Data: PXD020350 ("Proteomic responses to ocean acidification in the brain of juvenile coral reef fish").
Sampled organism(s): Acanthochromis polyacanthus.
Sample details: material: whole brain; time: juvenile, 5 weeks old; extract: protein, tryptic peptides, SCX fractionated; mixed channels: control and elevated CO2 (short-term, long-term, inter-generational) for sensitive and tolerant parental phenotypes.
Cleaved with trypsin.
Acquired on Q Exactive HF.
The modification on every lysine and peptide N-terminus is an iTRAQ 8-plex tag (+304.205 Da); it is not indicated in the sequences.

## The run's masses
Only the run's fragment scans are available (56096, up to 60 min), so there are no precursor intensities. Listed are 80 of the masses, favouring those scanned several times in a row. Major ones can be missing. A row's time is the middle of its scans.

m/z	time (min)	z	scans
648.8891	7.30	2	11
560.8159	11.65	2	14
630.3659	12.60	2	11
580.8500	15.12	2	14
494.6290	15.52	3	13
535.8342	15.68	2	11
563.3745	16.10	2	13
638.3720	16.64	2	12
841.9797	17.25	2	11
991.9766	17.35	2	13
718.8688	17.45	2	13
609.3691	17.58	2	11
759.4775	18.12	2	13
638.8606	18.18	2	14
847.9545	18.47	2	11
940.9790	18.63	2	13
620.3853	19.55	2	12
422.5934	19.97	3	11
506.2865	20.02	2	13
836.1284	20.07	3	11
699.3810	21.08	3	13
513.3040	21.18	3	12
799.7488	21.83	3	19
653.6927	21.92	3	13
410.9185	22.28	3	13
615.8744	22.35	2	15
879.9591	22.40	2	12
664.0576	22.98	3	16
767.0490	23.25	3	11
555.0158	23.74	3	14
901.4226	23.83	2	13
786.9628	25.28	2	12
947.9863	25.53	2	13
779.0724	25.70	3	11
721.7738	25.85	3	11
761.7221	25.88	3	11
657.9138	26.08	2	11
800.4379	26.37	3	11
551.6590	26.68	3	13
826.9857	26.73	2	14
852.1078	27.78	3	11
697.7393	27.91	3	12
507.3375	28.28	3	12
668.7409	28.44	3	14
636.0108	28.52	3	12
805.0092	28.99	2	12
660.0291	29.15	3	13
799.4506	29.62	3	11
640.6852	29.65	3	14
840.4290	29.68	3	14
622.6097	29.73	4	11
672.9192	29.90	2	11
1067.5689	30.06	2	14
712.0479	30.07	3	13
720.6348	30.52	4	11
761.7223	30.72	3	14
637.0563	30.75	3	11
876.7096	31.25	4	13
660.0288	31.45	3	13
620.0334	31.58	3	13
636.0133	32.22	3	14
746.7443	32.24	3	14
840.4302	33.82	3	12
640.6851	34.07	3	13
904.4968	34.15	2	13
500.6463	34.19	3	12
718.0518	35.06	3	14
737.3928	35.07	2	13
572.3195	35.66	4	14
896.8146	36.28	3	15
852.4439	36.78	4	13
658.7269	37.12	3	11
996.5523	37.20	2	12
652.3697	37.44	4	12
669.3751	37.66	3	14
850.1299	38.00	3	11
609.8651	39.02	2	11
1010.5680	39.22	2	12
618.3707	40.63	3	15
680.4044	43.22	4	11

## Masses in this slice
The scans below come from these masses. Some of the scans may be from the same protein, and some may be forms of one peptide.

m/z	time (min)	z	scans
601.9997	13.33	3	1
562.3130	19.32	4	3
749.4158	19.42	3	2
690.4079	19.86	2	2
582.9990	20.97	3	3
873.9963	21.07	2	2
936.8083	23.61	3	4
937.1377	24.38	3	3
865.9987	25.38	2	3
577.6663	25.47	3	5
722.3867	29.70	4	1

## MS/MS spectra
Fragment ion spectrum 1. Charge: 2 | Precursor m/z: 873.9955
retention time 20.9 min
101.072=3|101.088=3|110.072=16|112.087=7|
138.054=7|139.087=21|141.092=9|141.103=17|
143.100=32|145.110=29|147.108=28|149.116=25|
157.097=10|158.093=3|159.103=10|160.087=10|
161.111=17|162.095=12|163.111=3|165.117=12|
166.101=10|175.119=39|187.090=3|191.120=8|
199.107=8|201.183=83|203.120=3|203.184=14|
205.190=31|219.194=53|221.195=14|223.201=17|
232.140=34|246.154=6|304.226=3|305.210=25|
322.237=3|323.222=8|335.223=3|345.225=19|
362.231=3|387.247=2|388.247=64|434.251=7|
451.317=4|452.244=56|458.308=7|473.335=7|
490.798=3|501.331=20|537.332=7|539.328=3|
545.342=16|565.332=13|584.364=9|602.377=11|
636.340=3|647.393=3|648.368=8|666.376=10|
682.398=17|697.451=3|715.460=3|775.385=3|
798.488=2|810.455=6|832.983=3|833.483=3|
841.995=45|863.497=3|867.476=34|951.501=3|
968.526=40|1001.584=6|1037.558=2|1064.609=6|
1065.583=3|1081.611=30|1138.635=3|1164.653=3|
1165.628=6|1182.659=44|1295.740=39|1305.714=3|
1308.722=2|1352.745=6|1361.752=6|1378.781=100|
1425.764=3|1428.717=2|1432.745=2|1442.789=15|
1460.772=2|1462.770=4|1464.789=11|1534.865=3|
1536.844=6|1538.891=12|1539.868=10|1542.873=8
Fragment assignments: 175.119 [y1 +R]; 232.140 [y2 +G]; 345.225 [y3 +I]; 458.308 [y4 +I]; 545.342 [y5 +S]; 682.398 [y6 +H]; 810.455 [y7 +Q]; 867.476 [y8 +G]; 968.526 [y9 +T]; 1081.611 [y10 +L]; 1182.659 [y11 +T]; 1295.740 [y12 +L]; 648.368 [y12++]; 452.244 [b1 +M(ox)]; 565.332 [b2 +L]; 666.376 [b3 +T]; 1065.583 [b7]; 158.093 [y1-NH3]; 951.501 [y9-NH3]; 1164.653 [y11-H2O]; 1165.628 [y11-NH3]; 501.331 [b2-CH4SO]; 602.377 [b3-CH4SO]; 715.460 [b4-CH4SO]; 636.340 [b9-H2O++]; 537.332 [a2]; 841.995 [precursor-CH4SO++]; 101.072 [imm. Q]; 110.072 [imm. H]; 112.087 [imm. R-NH3]; 305.210 [cleaved tag]
Sequence: M(ox)LTLTGQHSIIGR
Chance of being right: 0.99

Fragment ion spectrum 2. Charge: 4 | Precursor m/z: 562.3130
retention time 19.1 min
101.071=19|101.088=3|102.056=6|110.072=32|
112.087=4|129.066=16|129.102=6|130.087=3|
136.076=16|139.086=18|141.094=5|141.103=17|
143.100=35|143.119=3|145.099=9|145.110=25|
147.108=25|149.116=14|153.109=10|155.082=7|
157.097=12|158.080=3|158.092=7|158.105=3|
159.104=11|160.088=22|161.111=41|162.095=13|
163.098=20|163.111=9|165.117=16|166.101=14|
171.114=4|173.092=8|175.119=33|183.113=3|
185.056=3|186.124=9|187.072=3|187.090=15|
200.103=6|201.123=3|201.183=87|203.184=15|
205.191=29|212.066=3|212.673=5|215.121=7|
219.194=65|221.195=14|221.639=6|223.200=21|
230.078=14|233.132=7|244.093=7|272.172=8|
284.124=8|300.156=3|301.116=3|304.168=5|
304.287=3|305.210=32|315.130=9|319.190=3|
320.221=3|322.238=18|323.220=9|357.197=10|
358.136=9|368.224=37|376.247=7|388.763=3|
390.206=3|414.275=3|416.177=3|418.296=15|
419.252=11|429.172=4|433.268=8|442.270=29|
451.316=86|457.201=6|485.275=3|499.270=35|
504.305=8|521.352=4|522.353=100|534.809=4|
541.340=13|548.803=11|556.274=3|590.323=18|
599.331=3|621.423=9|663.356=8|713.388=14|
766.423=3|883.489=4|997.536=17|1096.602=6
Fragment assignments: 451.316 [y1 +K]; 522.353 [y2 +A]; 621.423 [y3 +V]; 442.270 [b1 +H]; 221.639 [b1++]; 541.340 [b2 +V]; 713.388 [b4 +GD]; 357.197 [b4++]; 883.489 [b6 +LG]; 997.536 [b7 +N]; 499.270 [b7++]; 1096.602 [b8 +V]; 548.803 [b8++]; 599.331 [b9++ +T]; 663.356 [b11++ +AG]; 590.323 [b9-H2O++]; 414.275 [a1]; 200.103 [int(AGA)]; 244.093 [int(GAD)]; 301.116 [int(ADN)]; 315.130 [int(AGAD)]; 358.136 [int(GADN)]; 110.072 [imm. H]; 305.210 [cleaved tag]
Sequence: HVGDLGNVTAGADNVAK
Chance of being right: 0.99

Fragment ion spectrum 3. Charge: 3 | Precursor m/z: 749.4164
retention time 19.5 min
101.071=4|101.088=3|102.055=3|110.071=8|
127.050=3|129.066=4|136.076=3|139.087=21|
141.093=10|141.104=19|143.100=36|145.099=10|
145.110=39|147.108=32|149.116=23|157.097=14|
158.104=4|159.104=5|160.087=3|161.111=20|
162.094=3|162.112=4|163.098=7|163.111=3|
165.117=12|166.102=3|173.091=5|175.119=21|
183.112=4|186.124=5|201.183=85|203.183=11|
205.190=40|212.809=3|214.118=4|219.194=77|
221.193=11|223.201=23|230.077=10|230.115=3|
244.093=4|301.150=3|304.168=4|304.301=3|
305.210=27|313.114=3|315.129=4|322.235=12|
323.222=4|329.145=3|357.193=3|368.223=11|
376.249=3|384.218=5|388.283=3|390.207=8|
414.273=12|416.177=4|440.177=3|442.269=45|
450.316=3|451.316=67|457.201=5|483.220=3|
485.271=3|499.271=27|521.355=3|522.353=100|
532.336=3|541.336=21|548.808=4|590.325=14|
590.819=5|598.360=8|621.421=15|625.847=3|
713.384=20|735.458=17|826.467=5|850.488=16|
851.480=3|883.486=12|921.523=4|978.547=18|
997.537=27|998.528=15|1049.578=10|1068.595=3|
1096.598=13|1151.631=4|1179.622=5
Same neutral mass as scan 2, at another charge and at about the same time. Recurring here: scan 2's b6, b7, b7++, b8, b8++, y1, y2 and y3.
Fragment assignments: 451.316 [y1 +K]; 522.353 [y2 +A]; 621.421 [y3 +V]; 735.458 [y4 +N]; 850.488 [y5 +D]; 921.523 [y6 +A]; 978.547 [y7 +G]; 1049.578 [y8 +A]; 442.269 [b1 +H]; 541.336 [b2 +V]; 598.360 [b3 +G]; 713.384 [b4 +D]; 357.193 [b4++]; 826.467 [b5 +L]; 883.486 [b6 +G]; 997.537 [b7 +N]; 499.271 [b7++]; 1096.598 [b8 +V]; 548.808 [b8++]; 590.325 [b9-H2O++]; 590.819 [b9-NH3++]; 625.847 [b10-H2O++]; 414.273 [a1]; 244.093 [int(GAD)]; 301.150 [int(TAGA)]; 315.129 [int(AGAD)]; 329.145 [int(DNV)]; 110.071 [imm. H]; 305.210 [cleaved tag]
Sequence: HVGDLGNVTAGADNVAK
Chance of being right: 0.99

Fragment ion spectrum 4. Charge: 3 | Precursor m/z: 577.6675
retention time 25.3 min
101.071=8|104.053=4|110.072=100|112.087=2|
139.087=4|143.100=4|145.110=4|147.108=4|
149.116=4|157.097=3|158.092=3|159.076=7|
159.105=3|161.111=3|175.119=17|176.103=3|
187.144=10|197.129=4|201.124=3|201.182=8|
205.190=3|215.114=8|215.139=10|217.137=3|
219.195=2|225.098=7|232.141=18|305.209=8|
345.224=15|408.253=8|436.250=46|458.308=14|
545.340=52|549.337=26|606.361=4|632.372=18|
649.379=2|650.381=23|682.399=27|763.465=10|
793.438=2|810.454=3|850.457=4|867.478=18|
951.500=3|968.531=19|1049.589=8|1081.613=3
Compared with scan 1, this peptide measures about 16.00 Da lighter. Recurring here: that scan's y3, y4, y5, y6, y7, y8, y9 and y10. Moved by the same mass: that scan's b1 to 436.250, b2 to 549.337, b3 to 650.381, b7 to 1049.589.
Fragment assignments: 175.119 [y1 +R]; 232.141 [y2 +G]; 345.224 [y3 +I]; 458.308 [y4 +I]; 545.340 [y5 +S]; 682.399 [y6 +H]; 810.454 [y7 +Q]; 867.478 [y8 +G]; 968.531 [y9 +T]; 1081.613 [y10 +L]; 436.250 [b1 +M]; 549.337 [b2 +L]; 650.381 [b3 +T]; 763.465 [b4 +L]; 1049.589 [b7 +TGQ]; 158.092 [y1-NH3]; 215.114 [y2-NH3]; 793.438 [y7-NH3]; 850.457 [y8-NH3]; 951.500 [y9-NH3]; 632.372 [b3-H2O]; 408.253 [a1]; 159.076 [int(TG)]; 187.144 [int(LT-CO)]; 197.129 [int(LT-H2O)]; 201.124 [int(SI)]; 215.139 [int(LT)]; 225.098 [int(HS)]; 101.071 [imm. Q]; 104.053 [imm. M]; 110.072 [imm. H]; 112.087 [imm. R-NH3]
Sequence: MLTLTGQHSIIGR
Chance of being right: 0.99

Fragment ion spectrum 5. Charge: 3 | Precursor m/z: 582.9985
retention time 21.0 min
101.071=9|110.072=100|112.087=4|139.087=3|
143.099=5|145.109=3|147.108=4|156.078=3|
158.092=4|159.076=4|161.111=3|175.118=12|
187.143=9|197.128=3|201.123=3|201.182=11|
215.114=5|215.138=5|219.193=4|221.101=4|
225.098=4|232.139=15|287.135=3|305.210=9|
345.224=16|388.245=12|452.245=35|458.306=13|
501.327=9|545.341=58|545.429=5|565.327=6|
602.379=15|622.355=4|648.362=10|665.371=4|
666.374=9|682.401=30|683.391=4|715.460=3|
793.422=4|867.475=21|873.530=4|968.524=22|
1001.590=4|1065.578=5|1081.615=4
Same neutral mass as scan 1, in a different charge state and at about the same time. Shared peaks include that scan's y3, y4, y5, y6, y8, y9, y10 and y12++.
Fragment assignments: 175.118 [y1 +R]; 232.139 [y2 +G]; 345.224 [y3 +I]; 458.306 [y4 +I]; 545.341 [y5 +S]; 682.401 [y6 +H]; 867.475 [y8 +GQ]; 968.524 [y9 +T]; 1081.615 [y10 +L]; 648.362 [y12++ +LT]; 452.245 [b1 +M(ox)]; 565.327 [b2 +L]; 666.374 [b3 +T]; 1065.578 [b7]; 158.092 [y1-NH3]; 215.114 [y2-NH3]; 665.371 [y6-NH3]; 793.422 [y7-NH3]; 501.327 [b2-CH4SO]; 602.379 [b3-CH4SO]; 715.460 [b4-CH4SO]; 873.530 [b6-CH4SO]; 1001.590 [b7-CH4SO]; 159.076 [int(TG)]; 187.143 [int(LT-CO)]; 197.128 [int(LT-H2O)]; 201.123 [int(SI)]; 215.138 [int(LT)]; 225.098 [int(HS)]; 287.135 [int(TGQ)]; 101.071 [imm. Q]; 110.072 [imm. H]; 112.087 [imm. R-NH3]; 305.210 [cleaved tag]
Sequence: M(ox)LTLTGQHSIIGR
Chance of being right: 0.99

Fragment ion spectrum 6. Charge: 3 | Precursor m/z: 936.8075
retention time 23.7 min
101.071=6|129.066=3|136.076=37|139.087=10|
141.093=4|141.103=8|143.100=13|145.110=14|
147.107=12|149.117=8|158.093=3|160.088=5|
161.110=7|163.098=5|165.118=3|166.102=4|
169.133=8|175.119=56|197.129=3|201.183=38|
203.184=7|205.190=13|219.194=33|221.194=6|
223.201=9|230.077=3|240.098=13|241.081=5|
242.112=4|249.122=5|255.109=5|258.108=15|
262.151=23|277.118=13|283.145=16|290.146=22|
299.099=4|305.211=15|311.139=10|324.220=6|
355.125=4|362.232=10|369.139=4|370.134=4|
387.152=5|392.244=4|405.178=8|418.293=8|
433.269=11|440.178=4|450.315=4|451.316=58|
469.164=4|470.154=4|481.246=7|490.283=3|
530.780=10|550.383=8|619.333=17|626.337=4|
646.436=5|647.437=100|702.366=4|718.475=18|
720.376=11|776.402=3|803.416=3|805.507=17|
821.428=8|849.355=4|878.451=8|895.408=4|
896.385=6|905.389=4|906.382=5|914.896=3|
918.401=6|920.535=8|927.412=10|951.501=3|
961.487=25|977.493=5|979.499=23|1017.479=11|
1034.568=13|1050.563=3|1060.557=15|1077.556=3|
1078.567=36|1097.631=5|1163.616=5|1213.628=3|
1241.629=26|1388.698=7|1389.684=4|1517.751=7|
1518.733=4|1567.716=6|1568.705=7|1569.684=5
Fragment assignments: 451.316 [y1 +K]; 550.383 [y2 +V]; 647.437 [y3 +P]; 324.220 [y3++]; 718.475 [y4 +A]; 805.507 [y5 +S]; 920.535 [y6 +D]; 1034.568 [y7 +N]; 1163.616 [y8 +E]; 362.232 [b1 +G]; 433.269 [b2 +A]; 619.333 [b4 +GE]; 720.376 [b5 +T]; 821.428 [b6 +T]; 878.451 [b7 +G]; 979.499 [b8 +T]; 1078.567 [b9 +V]; 1241.629 [b10 +Y]; 1388.698 [b11 +F]; 1517.751 [b12 +E]; 702.366 [b5-H2O]; 803.416 [b6-H2O]; 961.487 [b8-H2O]; 1060.557 [b9-H2O]; 951.501 [a8]; 1050.563 [a9]; 1213.628 [a10]; 129.066 [int(AG)]; 169.133 [int(PV-CO)]; 197.129 [int(PV)]; 230.077 [int(ND)]; 240.098 [int(EQ-H2O)]; 249.122 [int(FE-CO)]; 258.108 [int(EQ)]; 277.118 [int(FE)]; 283.145 [int(YF-CO)]; 311.139 [int(YF)]; 369.139 [int(EQE-H2O)]; 387.152 [int(EQE)]; 405.178 [int(FEQ)]; 440.178 [int(YFE)]; 101.071 [imm. Q]; 136.076 [imm. Y]; 305.211 [cleaved tag]
Sequence: GAGETTGTVYFEQENDSAPVK
Chance of being right: 0.99

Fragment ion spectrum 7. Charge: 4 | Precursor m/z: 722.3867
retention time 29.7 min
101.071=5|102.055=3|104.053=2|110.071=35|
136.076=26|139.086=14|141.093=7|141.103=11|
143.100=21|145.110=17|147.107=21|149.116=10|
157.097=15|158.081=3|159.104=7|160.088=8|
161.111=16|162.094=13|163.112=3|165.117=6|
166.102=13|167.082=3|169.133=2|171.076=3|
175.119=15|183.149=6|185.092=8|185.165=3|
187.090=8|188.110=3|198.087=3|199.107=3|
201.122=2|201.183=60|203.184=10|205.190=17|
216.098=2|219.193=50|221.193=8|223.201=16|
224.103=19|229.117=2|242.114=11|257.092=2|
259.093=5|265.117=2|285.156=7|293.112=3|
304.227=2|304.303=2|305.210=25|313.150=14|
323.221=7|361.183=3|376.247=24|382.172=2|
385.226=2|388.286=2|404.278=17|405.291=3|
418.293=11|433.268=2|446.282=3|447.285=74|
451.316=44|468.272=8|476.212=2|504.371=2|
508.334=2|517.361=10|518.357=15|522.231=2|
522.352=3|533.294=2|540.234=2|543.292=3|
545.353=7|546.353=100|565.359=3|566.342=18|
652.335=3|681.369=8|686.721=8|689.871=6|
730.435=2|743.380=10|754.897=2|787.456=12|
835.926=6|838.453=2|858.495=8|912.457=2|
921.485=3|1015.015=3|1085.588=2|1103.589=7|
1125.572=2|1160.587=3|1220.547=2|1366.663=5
Fragment assignments: nothing assigned
Sequence: none found

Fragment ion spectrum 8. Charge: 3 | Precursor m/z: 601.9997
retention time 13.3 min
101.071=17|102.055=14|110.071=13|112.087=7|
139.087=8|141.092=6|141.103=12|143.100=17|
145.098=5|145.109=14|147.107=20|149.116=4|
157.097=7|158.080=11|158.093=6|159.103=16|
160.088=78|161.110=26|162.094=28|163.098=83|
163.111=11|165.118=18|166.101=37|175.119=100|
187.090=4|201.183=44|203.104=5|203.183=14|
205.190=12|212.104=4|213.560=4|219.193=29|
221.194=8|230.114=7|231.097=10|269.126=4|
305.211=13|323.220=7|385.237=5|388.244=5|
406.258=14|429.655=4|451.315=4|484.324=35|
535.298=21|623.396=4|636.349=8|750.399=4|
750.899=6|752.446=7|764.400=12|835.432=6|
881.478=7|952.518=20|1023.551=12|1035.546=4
Fragment assignments: 175.119 [y1 +R]; 484.324 [y4 +PVL]; 385.237 [y6++ +ER]; 406.258 [b1 +T]; 535.298 [b2 +E]; 636.349 [b3 +T]; 764.400 [b4 +Q]; 835.432 [b5 +A]; 158.093 [y1-NH3]; 623.396 [y5-NH3]; 752.446 [y6-NH3]; 881.478 [y7-NH3]; 952.518 [y8-NH3]; 1023.551 [y9-NH3]; 101.071 [imm. Q]; 102.055 [imm. E]; 112.087 [imm. R-NH3]; 305.211 [cleaved tag]
Sequence: TETQAAEERPVLR
Chance of being right: 0.99

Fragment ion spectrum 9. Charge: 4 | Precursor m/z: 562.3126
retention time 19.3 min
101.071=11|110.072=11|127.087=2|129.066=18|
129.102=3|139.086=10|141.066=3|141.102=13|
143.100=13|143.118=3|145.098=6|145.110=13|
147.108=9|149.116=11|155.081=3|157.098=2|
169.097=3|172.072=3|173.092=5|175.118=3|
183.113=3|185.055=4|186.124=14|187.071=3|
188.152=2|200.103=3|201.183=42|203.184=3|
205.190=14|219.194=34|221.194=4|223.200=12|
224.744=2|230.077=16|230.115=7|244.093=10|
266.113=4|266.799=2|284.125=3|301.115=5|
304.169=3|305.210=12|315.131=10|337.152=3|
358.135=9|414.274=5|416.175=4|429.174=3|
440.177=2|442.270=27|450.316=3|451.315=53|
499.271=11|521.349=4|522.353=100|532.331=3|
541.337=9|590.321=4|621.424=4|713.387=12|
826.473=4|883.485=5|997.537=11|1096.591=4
The same precursor as scan 2 and at about the same time. Recurring here: scan 2's b4, b6, b7, b7++, b8, y1, y2 and y3.
Fragment assignments: 451.315 [y1 +K]; 522.353 [y2 +A]; 621.424 [y3 +V]; 442.270 [b1 +H]; 541.337 [b2 +V]; 713.387 [b4 +GD]; 826.473 [b5 +L]; 883.485 [b6 +G]; 997.537 [b7 +N]; 499.271 [b7++]; 1096.591 [b8 +V]; 590.321 [b9-H2O++]; 414.274 [a1]; 101.071 [int(AG-CO)]; 129.066 [int(AG)]; 129.102 [int(VG-CO)]; 145.098 [int(TA-CO)]; 155.081 [int(TA-H2O)]; 157.098 [int(VG)]; 172.072 [int(GN)]; 173.092 [int(TA)]; 187.071 [int(AD)]; 200.103 [int(AGA)]; 230.077 [int(DN)]; 230.115 [int(TAG)]; 244.093 [int(GAD)]; 301.115 [int(ADN)]; 315.131 [int(AGAD)]; 358.135 [int(GADN)]; 110.072 [imm. H]; 305.210 [cleaved tag]
Sequence: HVGDLGNVTAGADNVAK
Chance of being right: 0.99

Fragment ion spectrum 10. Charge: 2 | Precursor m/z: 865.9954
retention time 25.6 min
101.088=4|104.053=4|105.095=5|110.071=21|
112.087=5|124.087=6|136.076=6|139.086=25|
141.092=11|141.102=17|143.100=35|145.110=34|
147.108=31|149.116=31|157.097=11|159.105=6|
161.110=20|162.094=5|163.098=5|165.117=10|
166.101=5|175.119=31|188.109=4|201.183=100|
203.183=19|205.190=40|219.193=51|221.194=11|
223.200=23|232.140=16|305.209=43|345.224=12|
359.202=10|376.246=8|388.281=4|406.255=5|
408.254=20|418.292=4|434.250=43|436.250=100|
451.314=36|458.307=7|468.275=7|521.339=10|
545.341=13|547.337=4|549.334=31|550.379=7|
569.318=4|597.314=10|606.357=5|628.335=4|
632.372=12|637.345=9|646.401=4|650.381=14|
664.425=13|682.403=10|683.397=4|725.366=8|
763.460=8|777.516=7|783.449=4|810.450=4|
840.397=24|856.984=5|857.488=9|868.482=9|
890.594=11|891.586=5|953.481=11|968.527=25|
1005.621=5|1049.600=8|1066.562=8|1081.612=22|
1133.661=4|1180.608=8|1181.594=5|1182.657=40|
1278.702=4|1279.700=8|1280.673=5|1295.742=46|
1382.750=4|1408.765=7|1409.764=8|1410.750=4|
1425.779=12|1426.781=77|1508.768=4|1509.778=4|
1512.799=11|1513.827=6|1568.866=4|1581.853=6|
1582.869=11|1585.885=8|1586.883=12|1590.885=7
Same neutral mass as scan 4, in a different charge state and at about the same time. Shared peaks include scan 4's y2, y3, y4, y5, y6, y7, y9 and y10.
Fragment assignments: 175.119 [y1 +R]; 232.140 [y2 +G]; 345.224 [y3 +I]; 458.307 [y4 +I]; 545.341 [y5 +S]; 682.403 [y6 +H]; 810.450 [y7 +Q]; 434.250 [y8++ +G]; 968.527 [y9 +T]; 1081.612 [y10 +L]; 1182.657 [y11 +T]; 1295.742 [y12 +L]; 436.250 [b1 +M]; 549.334 [b2 +L]; 650.381 [b3 +T]; 763.460 [b4 +L]; 1049.600 [b7 +TGQ]; 637.345 [b9++ +HS]; 1278.702 [y12-NH3]; 632.372 [b3-H2O]; 628.335 [b9-H2O++]; 408.254 [a1]; 521.339 [a2]; 856.984 [precursor-H2O++]; 857.488 [precursor-NH3++]; 104.053 [imm. M]; 110.071 [imm. H]; 112.087 [imm. R-NH3]
Sequence: MLTLTGQHSIIGR
Chance of being right: 0.99

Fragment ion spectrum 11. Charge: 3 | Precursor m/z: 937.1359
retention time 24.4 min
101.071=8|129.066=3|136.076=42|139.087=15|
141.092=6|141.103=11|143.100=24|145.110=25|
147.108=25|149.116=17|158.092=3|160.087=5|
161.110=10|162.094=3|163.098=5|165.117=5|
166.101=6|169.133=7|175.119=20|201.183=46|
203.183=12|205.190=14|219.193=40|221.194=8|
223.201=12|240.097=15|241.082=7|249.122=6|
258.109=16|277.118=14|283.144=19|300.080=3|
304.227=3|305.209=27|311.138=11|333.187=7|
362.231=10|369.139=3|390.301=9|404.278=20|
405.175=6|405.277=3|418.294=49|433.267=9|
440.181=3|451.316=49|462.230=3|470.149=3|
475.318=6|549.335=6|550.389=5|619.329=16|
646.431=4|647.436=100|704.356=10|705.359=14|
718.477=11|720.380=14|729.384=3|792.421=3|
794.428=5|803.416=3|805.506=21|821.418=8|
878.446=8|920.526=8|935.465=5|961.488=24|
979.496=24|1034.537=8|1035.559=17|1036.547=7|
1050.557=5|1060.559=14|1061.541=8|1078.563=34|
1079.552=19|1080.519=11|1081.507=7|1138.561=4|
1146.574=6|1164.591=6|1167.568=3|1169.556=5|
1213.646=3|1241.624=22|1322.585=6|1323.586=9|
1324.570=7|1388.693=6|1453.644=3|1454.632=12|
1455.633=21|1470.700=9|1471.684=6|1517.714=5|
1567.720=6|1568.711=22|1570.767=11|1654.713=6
Against scan 6, the neutral mass is about 0.99 Da heavier. Recurring here: scan 6's b10, b11, y1, y2, y3, y4, y5 and y6. Shifted by that mass: that scan's y7 to 1035.559, y8 to 1164.591.
Fragment assignments: 451.316 [y1 +K]; 550.389 [y2 +V]; 647.436 [y3 +P]; 718.477 [y4 +A]; 805.506 [y5 +S]; 920.526 [y6 +D]; 1035.559 [y7 +N(deam)]; 1164.591 [y8 +E]; 362.231 [b1 +G]; 433.267 [b2 +A]; 619.329 [b4 +GE]; 720.380 [b5 +T]; 821.418 [b6 +T]; 878.446 [b7 +G]; 979.496 [b8 +T]; 1078.563 [b9 +V]; 1241.624 [b10 +Y]; 1388.693 [b11 +F]; 1146.574 [y8-H2O]; 803.416 [b6-H2O]; 961.488 [b8-H2O]; 1060.559 [b9-H2O]; 405.277 [a2]; 240.097 [int(AGE-H2O)]; 258.109 [int(AGE)]; 405.175 [int(FEQ)]; 440.181 [int(YFE)]; 101.071 [imm. Q]; 136.076 [imm. Y]; 305.209 [cleaved tag]
Sequence: GAGETTGTVYFEQEN(deam)DSAPVK
Chance of being right: 0.99

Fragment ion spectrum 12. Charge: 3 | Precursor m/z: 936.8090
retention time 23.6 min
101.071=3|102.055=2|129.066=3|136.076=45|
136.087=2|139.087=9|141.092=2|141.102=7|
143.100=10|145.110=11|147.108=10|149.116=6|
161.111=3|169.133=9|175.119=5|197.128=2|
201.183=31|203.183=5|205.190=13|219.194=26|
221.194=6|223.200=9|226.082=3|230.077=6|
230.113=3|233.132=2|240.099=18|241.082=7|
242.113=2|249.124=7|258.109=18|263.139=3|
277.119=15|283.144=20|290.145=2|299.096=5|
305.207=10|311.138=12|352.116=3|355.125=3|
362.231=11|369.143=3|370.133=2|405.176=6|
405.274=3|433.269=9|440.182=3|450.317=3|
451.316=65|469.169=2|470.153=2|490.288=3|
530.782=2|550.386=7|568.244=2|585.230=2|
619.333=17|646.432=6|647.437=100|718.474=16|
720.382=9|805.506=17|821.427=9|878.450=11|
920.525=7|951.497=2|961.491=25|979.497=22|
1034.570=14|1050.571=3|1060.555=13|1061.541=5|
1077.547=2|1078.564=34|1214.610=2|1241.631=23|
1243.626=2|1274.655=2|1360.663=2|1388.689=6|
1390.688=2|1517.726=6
Same precursor as scan 6 and at about the same time. Shared peaks include scan 6's b12, y1, y2, y3, y4, y5, y6 and y7.
Fragment assignments: 451.316 [y1 +K]; 550.386 [y2 +V]; 647.437 [y3 +P]; 718.474 [y4 +A]; 805.506 [y5 +S]; 920.525 [y6 +D]; 1034.570 [y7 +N]; 362.231 [b1 +G]; 433.269 [b2 +A]; 490.288 [b3 +G]; 619.333 [b4 +E]; 720.382 [b5 +T]; 821.427 [b6 +T]; 878.450 [b7 +G]; 979.497 [b8 +T]; 1078.564 [b9 +V]; 1241.631 [b10 +Y]; 1388.689 [b11 +F]; 1517.726 [b12 +E]; 1274.655 [y9-NH3]; 961.491 [b8-H2O]; 1060.555 [b9-H2O]; 405.274 [a2]; 951.497 [a8]; 1050.571 [a9]; 129.066 [int(AG)]; 169.133 [int(PV-CO)]; 197.128 [int(PV)]; 230.077 [int(ND)]; 230.113 [int(EQ-CO)]; 240.099 [int(EQ-H2O)]; 249.124 [int(FE-CO)]; 258.109 [int(EQ)]; 263.139 [int(VY)]; 277.119 [int(FE)]; 283.144 [int(YF-CO)]; 311.138 [int(YF)]; 405.176 [int(FEQ)]; 440.182 [int(YFE)]; 101.071 [imm. Q]; 102.055 [imm. E]; 136.076 [imm. Y]
Sequence: GAGETTGTVYFEQENDSAPVK
Chance of being right: 0.99

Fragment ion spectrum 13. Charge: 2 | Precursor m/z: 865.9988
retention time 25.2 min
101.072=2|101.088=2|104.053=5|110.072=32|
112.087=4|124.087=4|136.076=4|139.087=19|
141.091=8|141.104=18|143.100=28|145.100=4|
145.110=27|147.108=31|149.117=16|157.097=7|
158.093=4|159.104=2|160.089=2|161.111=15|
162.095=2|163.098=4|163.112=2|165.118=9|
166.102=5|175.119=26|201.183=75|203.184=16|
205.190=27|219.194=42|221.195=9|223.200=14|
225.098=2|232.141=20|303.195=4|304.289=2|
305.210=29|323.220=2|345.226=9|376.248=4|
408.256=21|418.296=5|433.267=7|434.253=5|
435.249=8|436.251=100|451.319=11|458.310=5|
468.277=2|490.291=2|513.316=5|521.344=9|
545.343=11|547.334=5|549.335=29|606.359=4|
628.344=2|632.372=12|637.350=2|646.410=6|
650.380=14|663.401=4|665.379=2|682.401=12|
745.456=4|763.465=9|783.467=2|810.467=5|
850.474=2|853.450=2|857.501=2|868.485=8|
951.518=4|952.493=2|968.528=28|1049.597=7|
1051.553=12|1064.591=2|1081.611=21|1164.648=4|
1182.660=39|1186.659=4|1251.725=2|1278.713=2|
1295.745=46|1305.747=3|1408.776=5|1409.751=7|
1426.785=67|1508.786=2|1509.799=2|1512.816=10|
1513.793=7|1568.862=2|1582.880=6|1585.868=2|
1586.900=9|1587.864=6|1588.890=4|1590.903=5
Same neutral mass as scan 4, at another charge and at about the same time. Shared peaks include that scan's y2, y3, y4, y5, y6, y7, y9 and y10.
Fragment assignments: 175.119 [y1 +R]; 232.141 [y2 +G]; 345.226 [y3 +I]; 458.310 [y4 +I]; 545.343 [y5 +S]; 682.401 [y6 +H]; 810.467 [y7 +Q]; 968.528 [y9 +TG]; 1081.611 [y10 +L]; 1182.660 [y11 +T]; 1295.745 [y12 +L]; 436.251 [b1 +M]; 549.335 [b2 +L]; 650.380 [b3 +T]; 763.465 [b4 +L]; 1049.597 [b7 +TGQ]; 1186.659 [b8 +H]; 637.350 [b9++ +S]; 158.093 [y1-NH3]; 665.379 [y6-NH3]; 1064.591 [y10-NH3]; 1164.648 [y11-H2O]; 1278.713 [y12-NH3]; 632.372 [b3-H2O]; 745.456 [b4-H2O]; 628.344 [b9-H2O++]; 408.256 [a1]; 521.344 [a2]; 225.098 [int(HS)]; 101.072 [imm. Q]; 104.053 [imm. M]; 110.072 [imm. H]; 112.087 [imm. R-NH3]
Sequence: MLTLTGQHSIIGR
Chance of being right: 0.99

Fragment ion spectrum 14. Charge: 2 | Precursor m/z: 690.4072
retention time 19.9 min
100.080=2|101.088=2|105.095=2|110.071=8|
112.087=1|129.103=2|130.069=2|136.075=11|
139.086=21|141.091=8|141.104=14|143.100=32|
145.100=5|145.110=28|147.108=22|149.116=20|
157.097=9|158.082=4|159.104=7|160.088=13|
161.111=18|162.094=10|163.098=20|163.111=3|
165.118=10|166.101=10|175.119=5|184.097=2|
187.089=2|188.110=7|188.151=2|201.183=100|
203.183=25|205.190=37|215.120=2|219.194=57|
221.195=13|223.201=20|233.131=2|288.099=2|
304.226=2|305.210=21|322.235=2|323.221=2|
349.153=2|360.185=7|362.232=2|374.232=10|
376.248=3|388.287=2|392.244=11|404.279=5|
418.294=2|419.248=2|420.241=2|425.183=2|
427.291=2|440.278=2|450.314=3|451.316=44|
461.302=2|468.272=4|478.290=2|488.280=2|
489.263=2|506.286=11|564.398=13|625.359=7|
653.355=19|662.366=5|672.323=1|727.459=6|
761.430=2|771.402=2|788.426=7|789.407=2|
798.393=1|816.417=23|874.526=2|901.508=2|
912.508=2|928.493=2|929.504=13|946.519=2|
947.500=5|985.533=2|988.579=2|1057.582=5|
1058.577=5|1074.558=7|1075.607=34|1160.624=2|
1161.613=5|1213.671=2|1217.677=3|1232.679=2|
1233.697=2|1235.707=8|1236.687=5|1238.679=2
Fragment assignments: nothing assigned
Sequence: no peptide assigned

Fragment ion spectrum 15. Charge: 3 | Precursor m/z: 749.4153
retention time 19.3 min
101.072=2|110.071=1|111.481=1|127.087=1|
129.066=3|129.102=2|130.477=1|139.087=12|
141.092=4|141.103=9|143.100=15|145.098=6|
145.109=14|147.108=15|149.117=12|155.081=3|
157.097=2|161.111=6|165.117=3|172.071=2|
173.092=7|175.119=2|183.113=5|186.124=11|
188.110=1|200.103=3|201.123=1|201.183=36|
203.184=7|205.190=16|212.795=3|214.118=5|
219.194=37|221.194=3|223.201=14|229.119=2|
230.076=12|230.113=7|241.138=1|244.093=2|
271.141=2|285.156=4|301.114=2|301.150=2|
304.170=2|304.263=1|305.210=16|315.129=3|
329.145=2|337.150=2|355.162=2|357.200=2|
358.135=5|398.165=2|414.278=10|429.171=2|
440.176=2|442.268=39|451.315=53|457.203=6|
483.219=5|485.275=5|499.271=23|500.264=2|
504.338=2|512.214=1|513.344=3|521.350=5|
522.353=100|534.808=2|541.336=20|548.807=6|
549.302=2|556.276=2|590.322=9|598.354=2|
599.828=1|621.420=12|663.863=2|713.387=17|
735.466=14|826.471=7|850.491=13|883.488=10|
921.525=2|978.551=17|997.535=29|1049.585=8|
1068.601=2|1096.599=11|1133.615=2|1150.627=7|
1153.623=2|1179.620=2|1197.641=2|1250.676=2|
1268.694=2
The same neutral mass as scan 2, at another charge and at about the same time. Recurring here: scan 2's b6, b7, b7++, b8, b8++, y1, y2 and y3.
Fragment assignments: 451.315 [y1 +K]; 522.353 [y2 +A]; 621.420 [y3 +V]; 735.466 [y4 +N]; 850.491 [y5 +D]; 921.525 [y6 +A]; 978.551 [y7 +G]; 1049.585 [y8 +A]; 1150.627 [y9 +T]; 442.268 [b1 +H]; 541.336 [b2 +V]; 598.354 [b3 +G]; 713.387 [b4 +D]; 357.200 [b4++]; 826.471 [b5 +L]; 883.488 [b6 +G]; 997.535 [b7 +N]; 499.271 [b7++]; 1096.599 [b8 +V]; 548.807 [b8++]; 1197.641 [b9 +T]; 1268.694 [b10 +A]; 504.338 [y2-H2O]; 1133.615 [y9-NH3]; 1179.620 [b9-H2O]; 590.322 [b9-H2O++]; 1250.676 [b10-H2O]; 414.278 [a1]; 513.344 [a2]; 1068.601 [a8]; 101.072 [int(AG-CO)]; 129.066 [int(AG)]; 129.102 [int(VG-CO)]; 145.098 [int(TA-CO)]; 155.081 [int(TA-H2O)]; 157.097 [int(VG)]; 172.071 [int(GN)]; 173.092 [int(TA)]; 183.113 [int(VT-H2O)]; 186.124 [int(NV-CO)]; 200.103 [int(AGA)]; 201.123 [int(VT)]; 214.118 [int(NV)]; 229.119 [int(DL)]; 230.076 [int(DN)]; 230.113 [int(TAG)]; 244.093 [int(GAD)]; 271.141 [int(GNV)]; 285.156 [int(LGN)]; 301.114 [int(ADN)]; 301.150 [int(TAGA)]; 315.129 [int(AGAD)]; 329.145 [int(DNV)]; 358.135 [int(GADN)]; 110.071 [imm. H]; 305.210 [cleaved tag]
Sequence: HVGDLGNVTAGADNVAK
Chance of being right: 0.99

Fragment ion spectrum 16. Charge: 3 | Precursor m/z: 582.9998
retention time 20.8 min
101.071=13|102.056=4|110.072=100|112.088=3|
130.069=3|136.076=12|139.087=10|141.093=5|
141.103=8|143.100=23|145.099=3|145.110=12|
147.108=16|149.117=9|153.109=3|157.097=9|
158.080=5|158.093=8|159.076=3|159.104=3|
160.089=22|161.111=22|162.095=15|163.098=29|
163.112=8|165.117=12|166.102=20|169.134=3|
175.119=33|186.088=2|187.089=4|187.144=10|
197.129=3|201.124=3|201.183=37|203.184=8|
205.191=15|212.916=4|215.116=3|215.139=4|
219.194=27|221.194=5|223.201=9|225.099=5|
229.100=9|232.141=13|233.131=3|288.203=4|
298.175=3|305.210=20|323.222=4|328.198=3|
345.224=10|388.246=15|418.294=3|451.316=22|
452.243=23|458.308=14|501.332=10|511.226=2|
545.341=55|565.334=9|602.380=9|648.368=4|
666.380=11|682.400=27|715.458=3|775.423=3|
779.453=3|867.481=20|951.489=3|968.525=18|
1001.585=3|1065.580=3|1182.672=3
Same neutral mass as scan 1, at another charge and at about the same time. Recurring here: that scan's y3, y4, y5, y6, y8, y9, y11 and y12++.
Fragment assignments: 175.119 [y1 +R]; 232.141 [y2 +G]; 345.224 [y3 +I]; 458.308 [y4 +I]; 545.341 [y5 +S]; 682.400 [y6 +H]; 867.481 [y8 +GQ]; 968.525 [y9 +T]; 1182.672 [y11 +TL]; 648.368 [y12++ +L]; 452.243 [b1 +M(ox)]; 565.334 [b2 +L]; 666.380 [b3 +T]; 779.453 [b4 +L]; 1065.580 [b7 +TGQ]; 158.093 [y1-NH3]; 215.116 [y2-NH3]; 328.198 [y3-NH3]; 951.489 [y9-NH3]; 501.332 [b2-CH4SO]; 602.380 [b3-CH4SO]; 159.076 [int(TG)]; 186.088 [int(GQ)]; 187.144 [int(LT-CO)]; 197.129 [int(LT-H2O)]; 201.124 [int(SI)]; 215.139 [int(LT)]; 225.099 [int(HS)]; 101.071 [imm. Q]; 110.072 [imm. H]; 112.088 [imm. R-NH3]
Sequence: M(ox)LTLTGQHSIIGR
Chance of being right: 0.99

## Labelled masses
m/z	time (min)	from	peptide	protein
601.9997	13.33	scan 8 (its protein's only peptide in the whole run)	TETQAAEERPVLR	Deoxyuridine 5'-triphosphate nucleotidohydrolase (A0A3Q1GG22) (rests on one peptide)
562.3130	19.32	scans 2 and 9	HVGDLGNVTAGADNVAK	Superoxide dismutase [Cu-Zn] (A0A3Q1F2M8)
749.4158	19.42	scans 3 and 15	HVGDLGNVTAGADNVAK	Superoxide dismutase [Cu-Zn] (A0A3Q1F2M8)
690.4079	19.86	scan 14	unassigned	-
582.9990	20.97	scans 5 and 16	M(ox)LTLTGQHSIIGR	Superoxide dismutase [Cu-Zn] (A0A3Q1F2M8)
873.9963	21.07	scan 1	M(ox)LTLTGQHSIIGR	Superoxide dismutase [Cu-Zn] (A0A3Q1F2M8)
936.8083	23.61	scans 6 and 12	GAGETTGTVYFEQENDSAPVK	Superoxide dismutase [Cu-Zn] (A0A3Q1F2M8)
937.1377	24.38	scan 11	GAGETTGTVYFEQEN(deam)DSAPVK	Superoxide dismutase [Cu-Zn] (A0A3Q1F2M8)
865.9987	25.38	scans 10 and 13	MLTLTGQHSIIGR	Superoxide dismutase [Cu-Zn] (A0A3Q1F2M8)
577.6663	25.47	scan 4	MLTLTGQHSIIGR	Superoxide dismutase [Cu-Zn] (A0A3Q1F2M8)
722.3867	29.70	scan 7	unassigned	-

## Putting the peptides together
- Scans 1, 2, 3, 4, 5, 6, 9, 10, 11, 12, 13, 15 and 16: 3 peptides of Superoxide dismutase [Cu-Zn] (A0A3Q1F2M8). These scans cover residues 11-31, 81-97 and 104-116 of its 154 residues.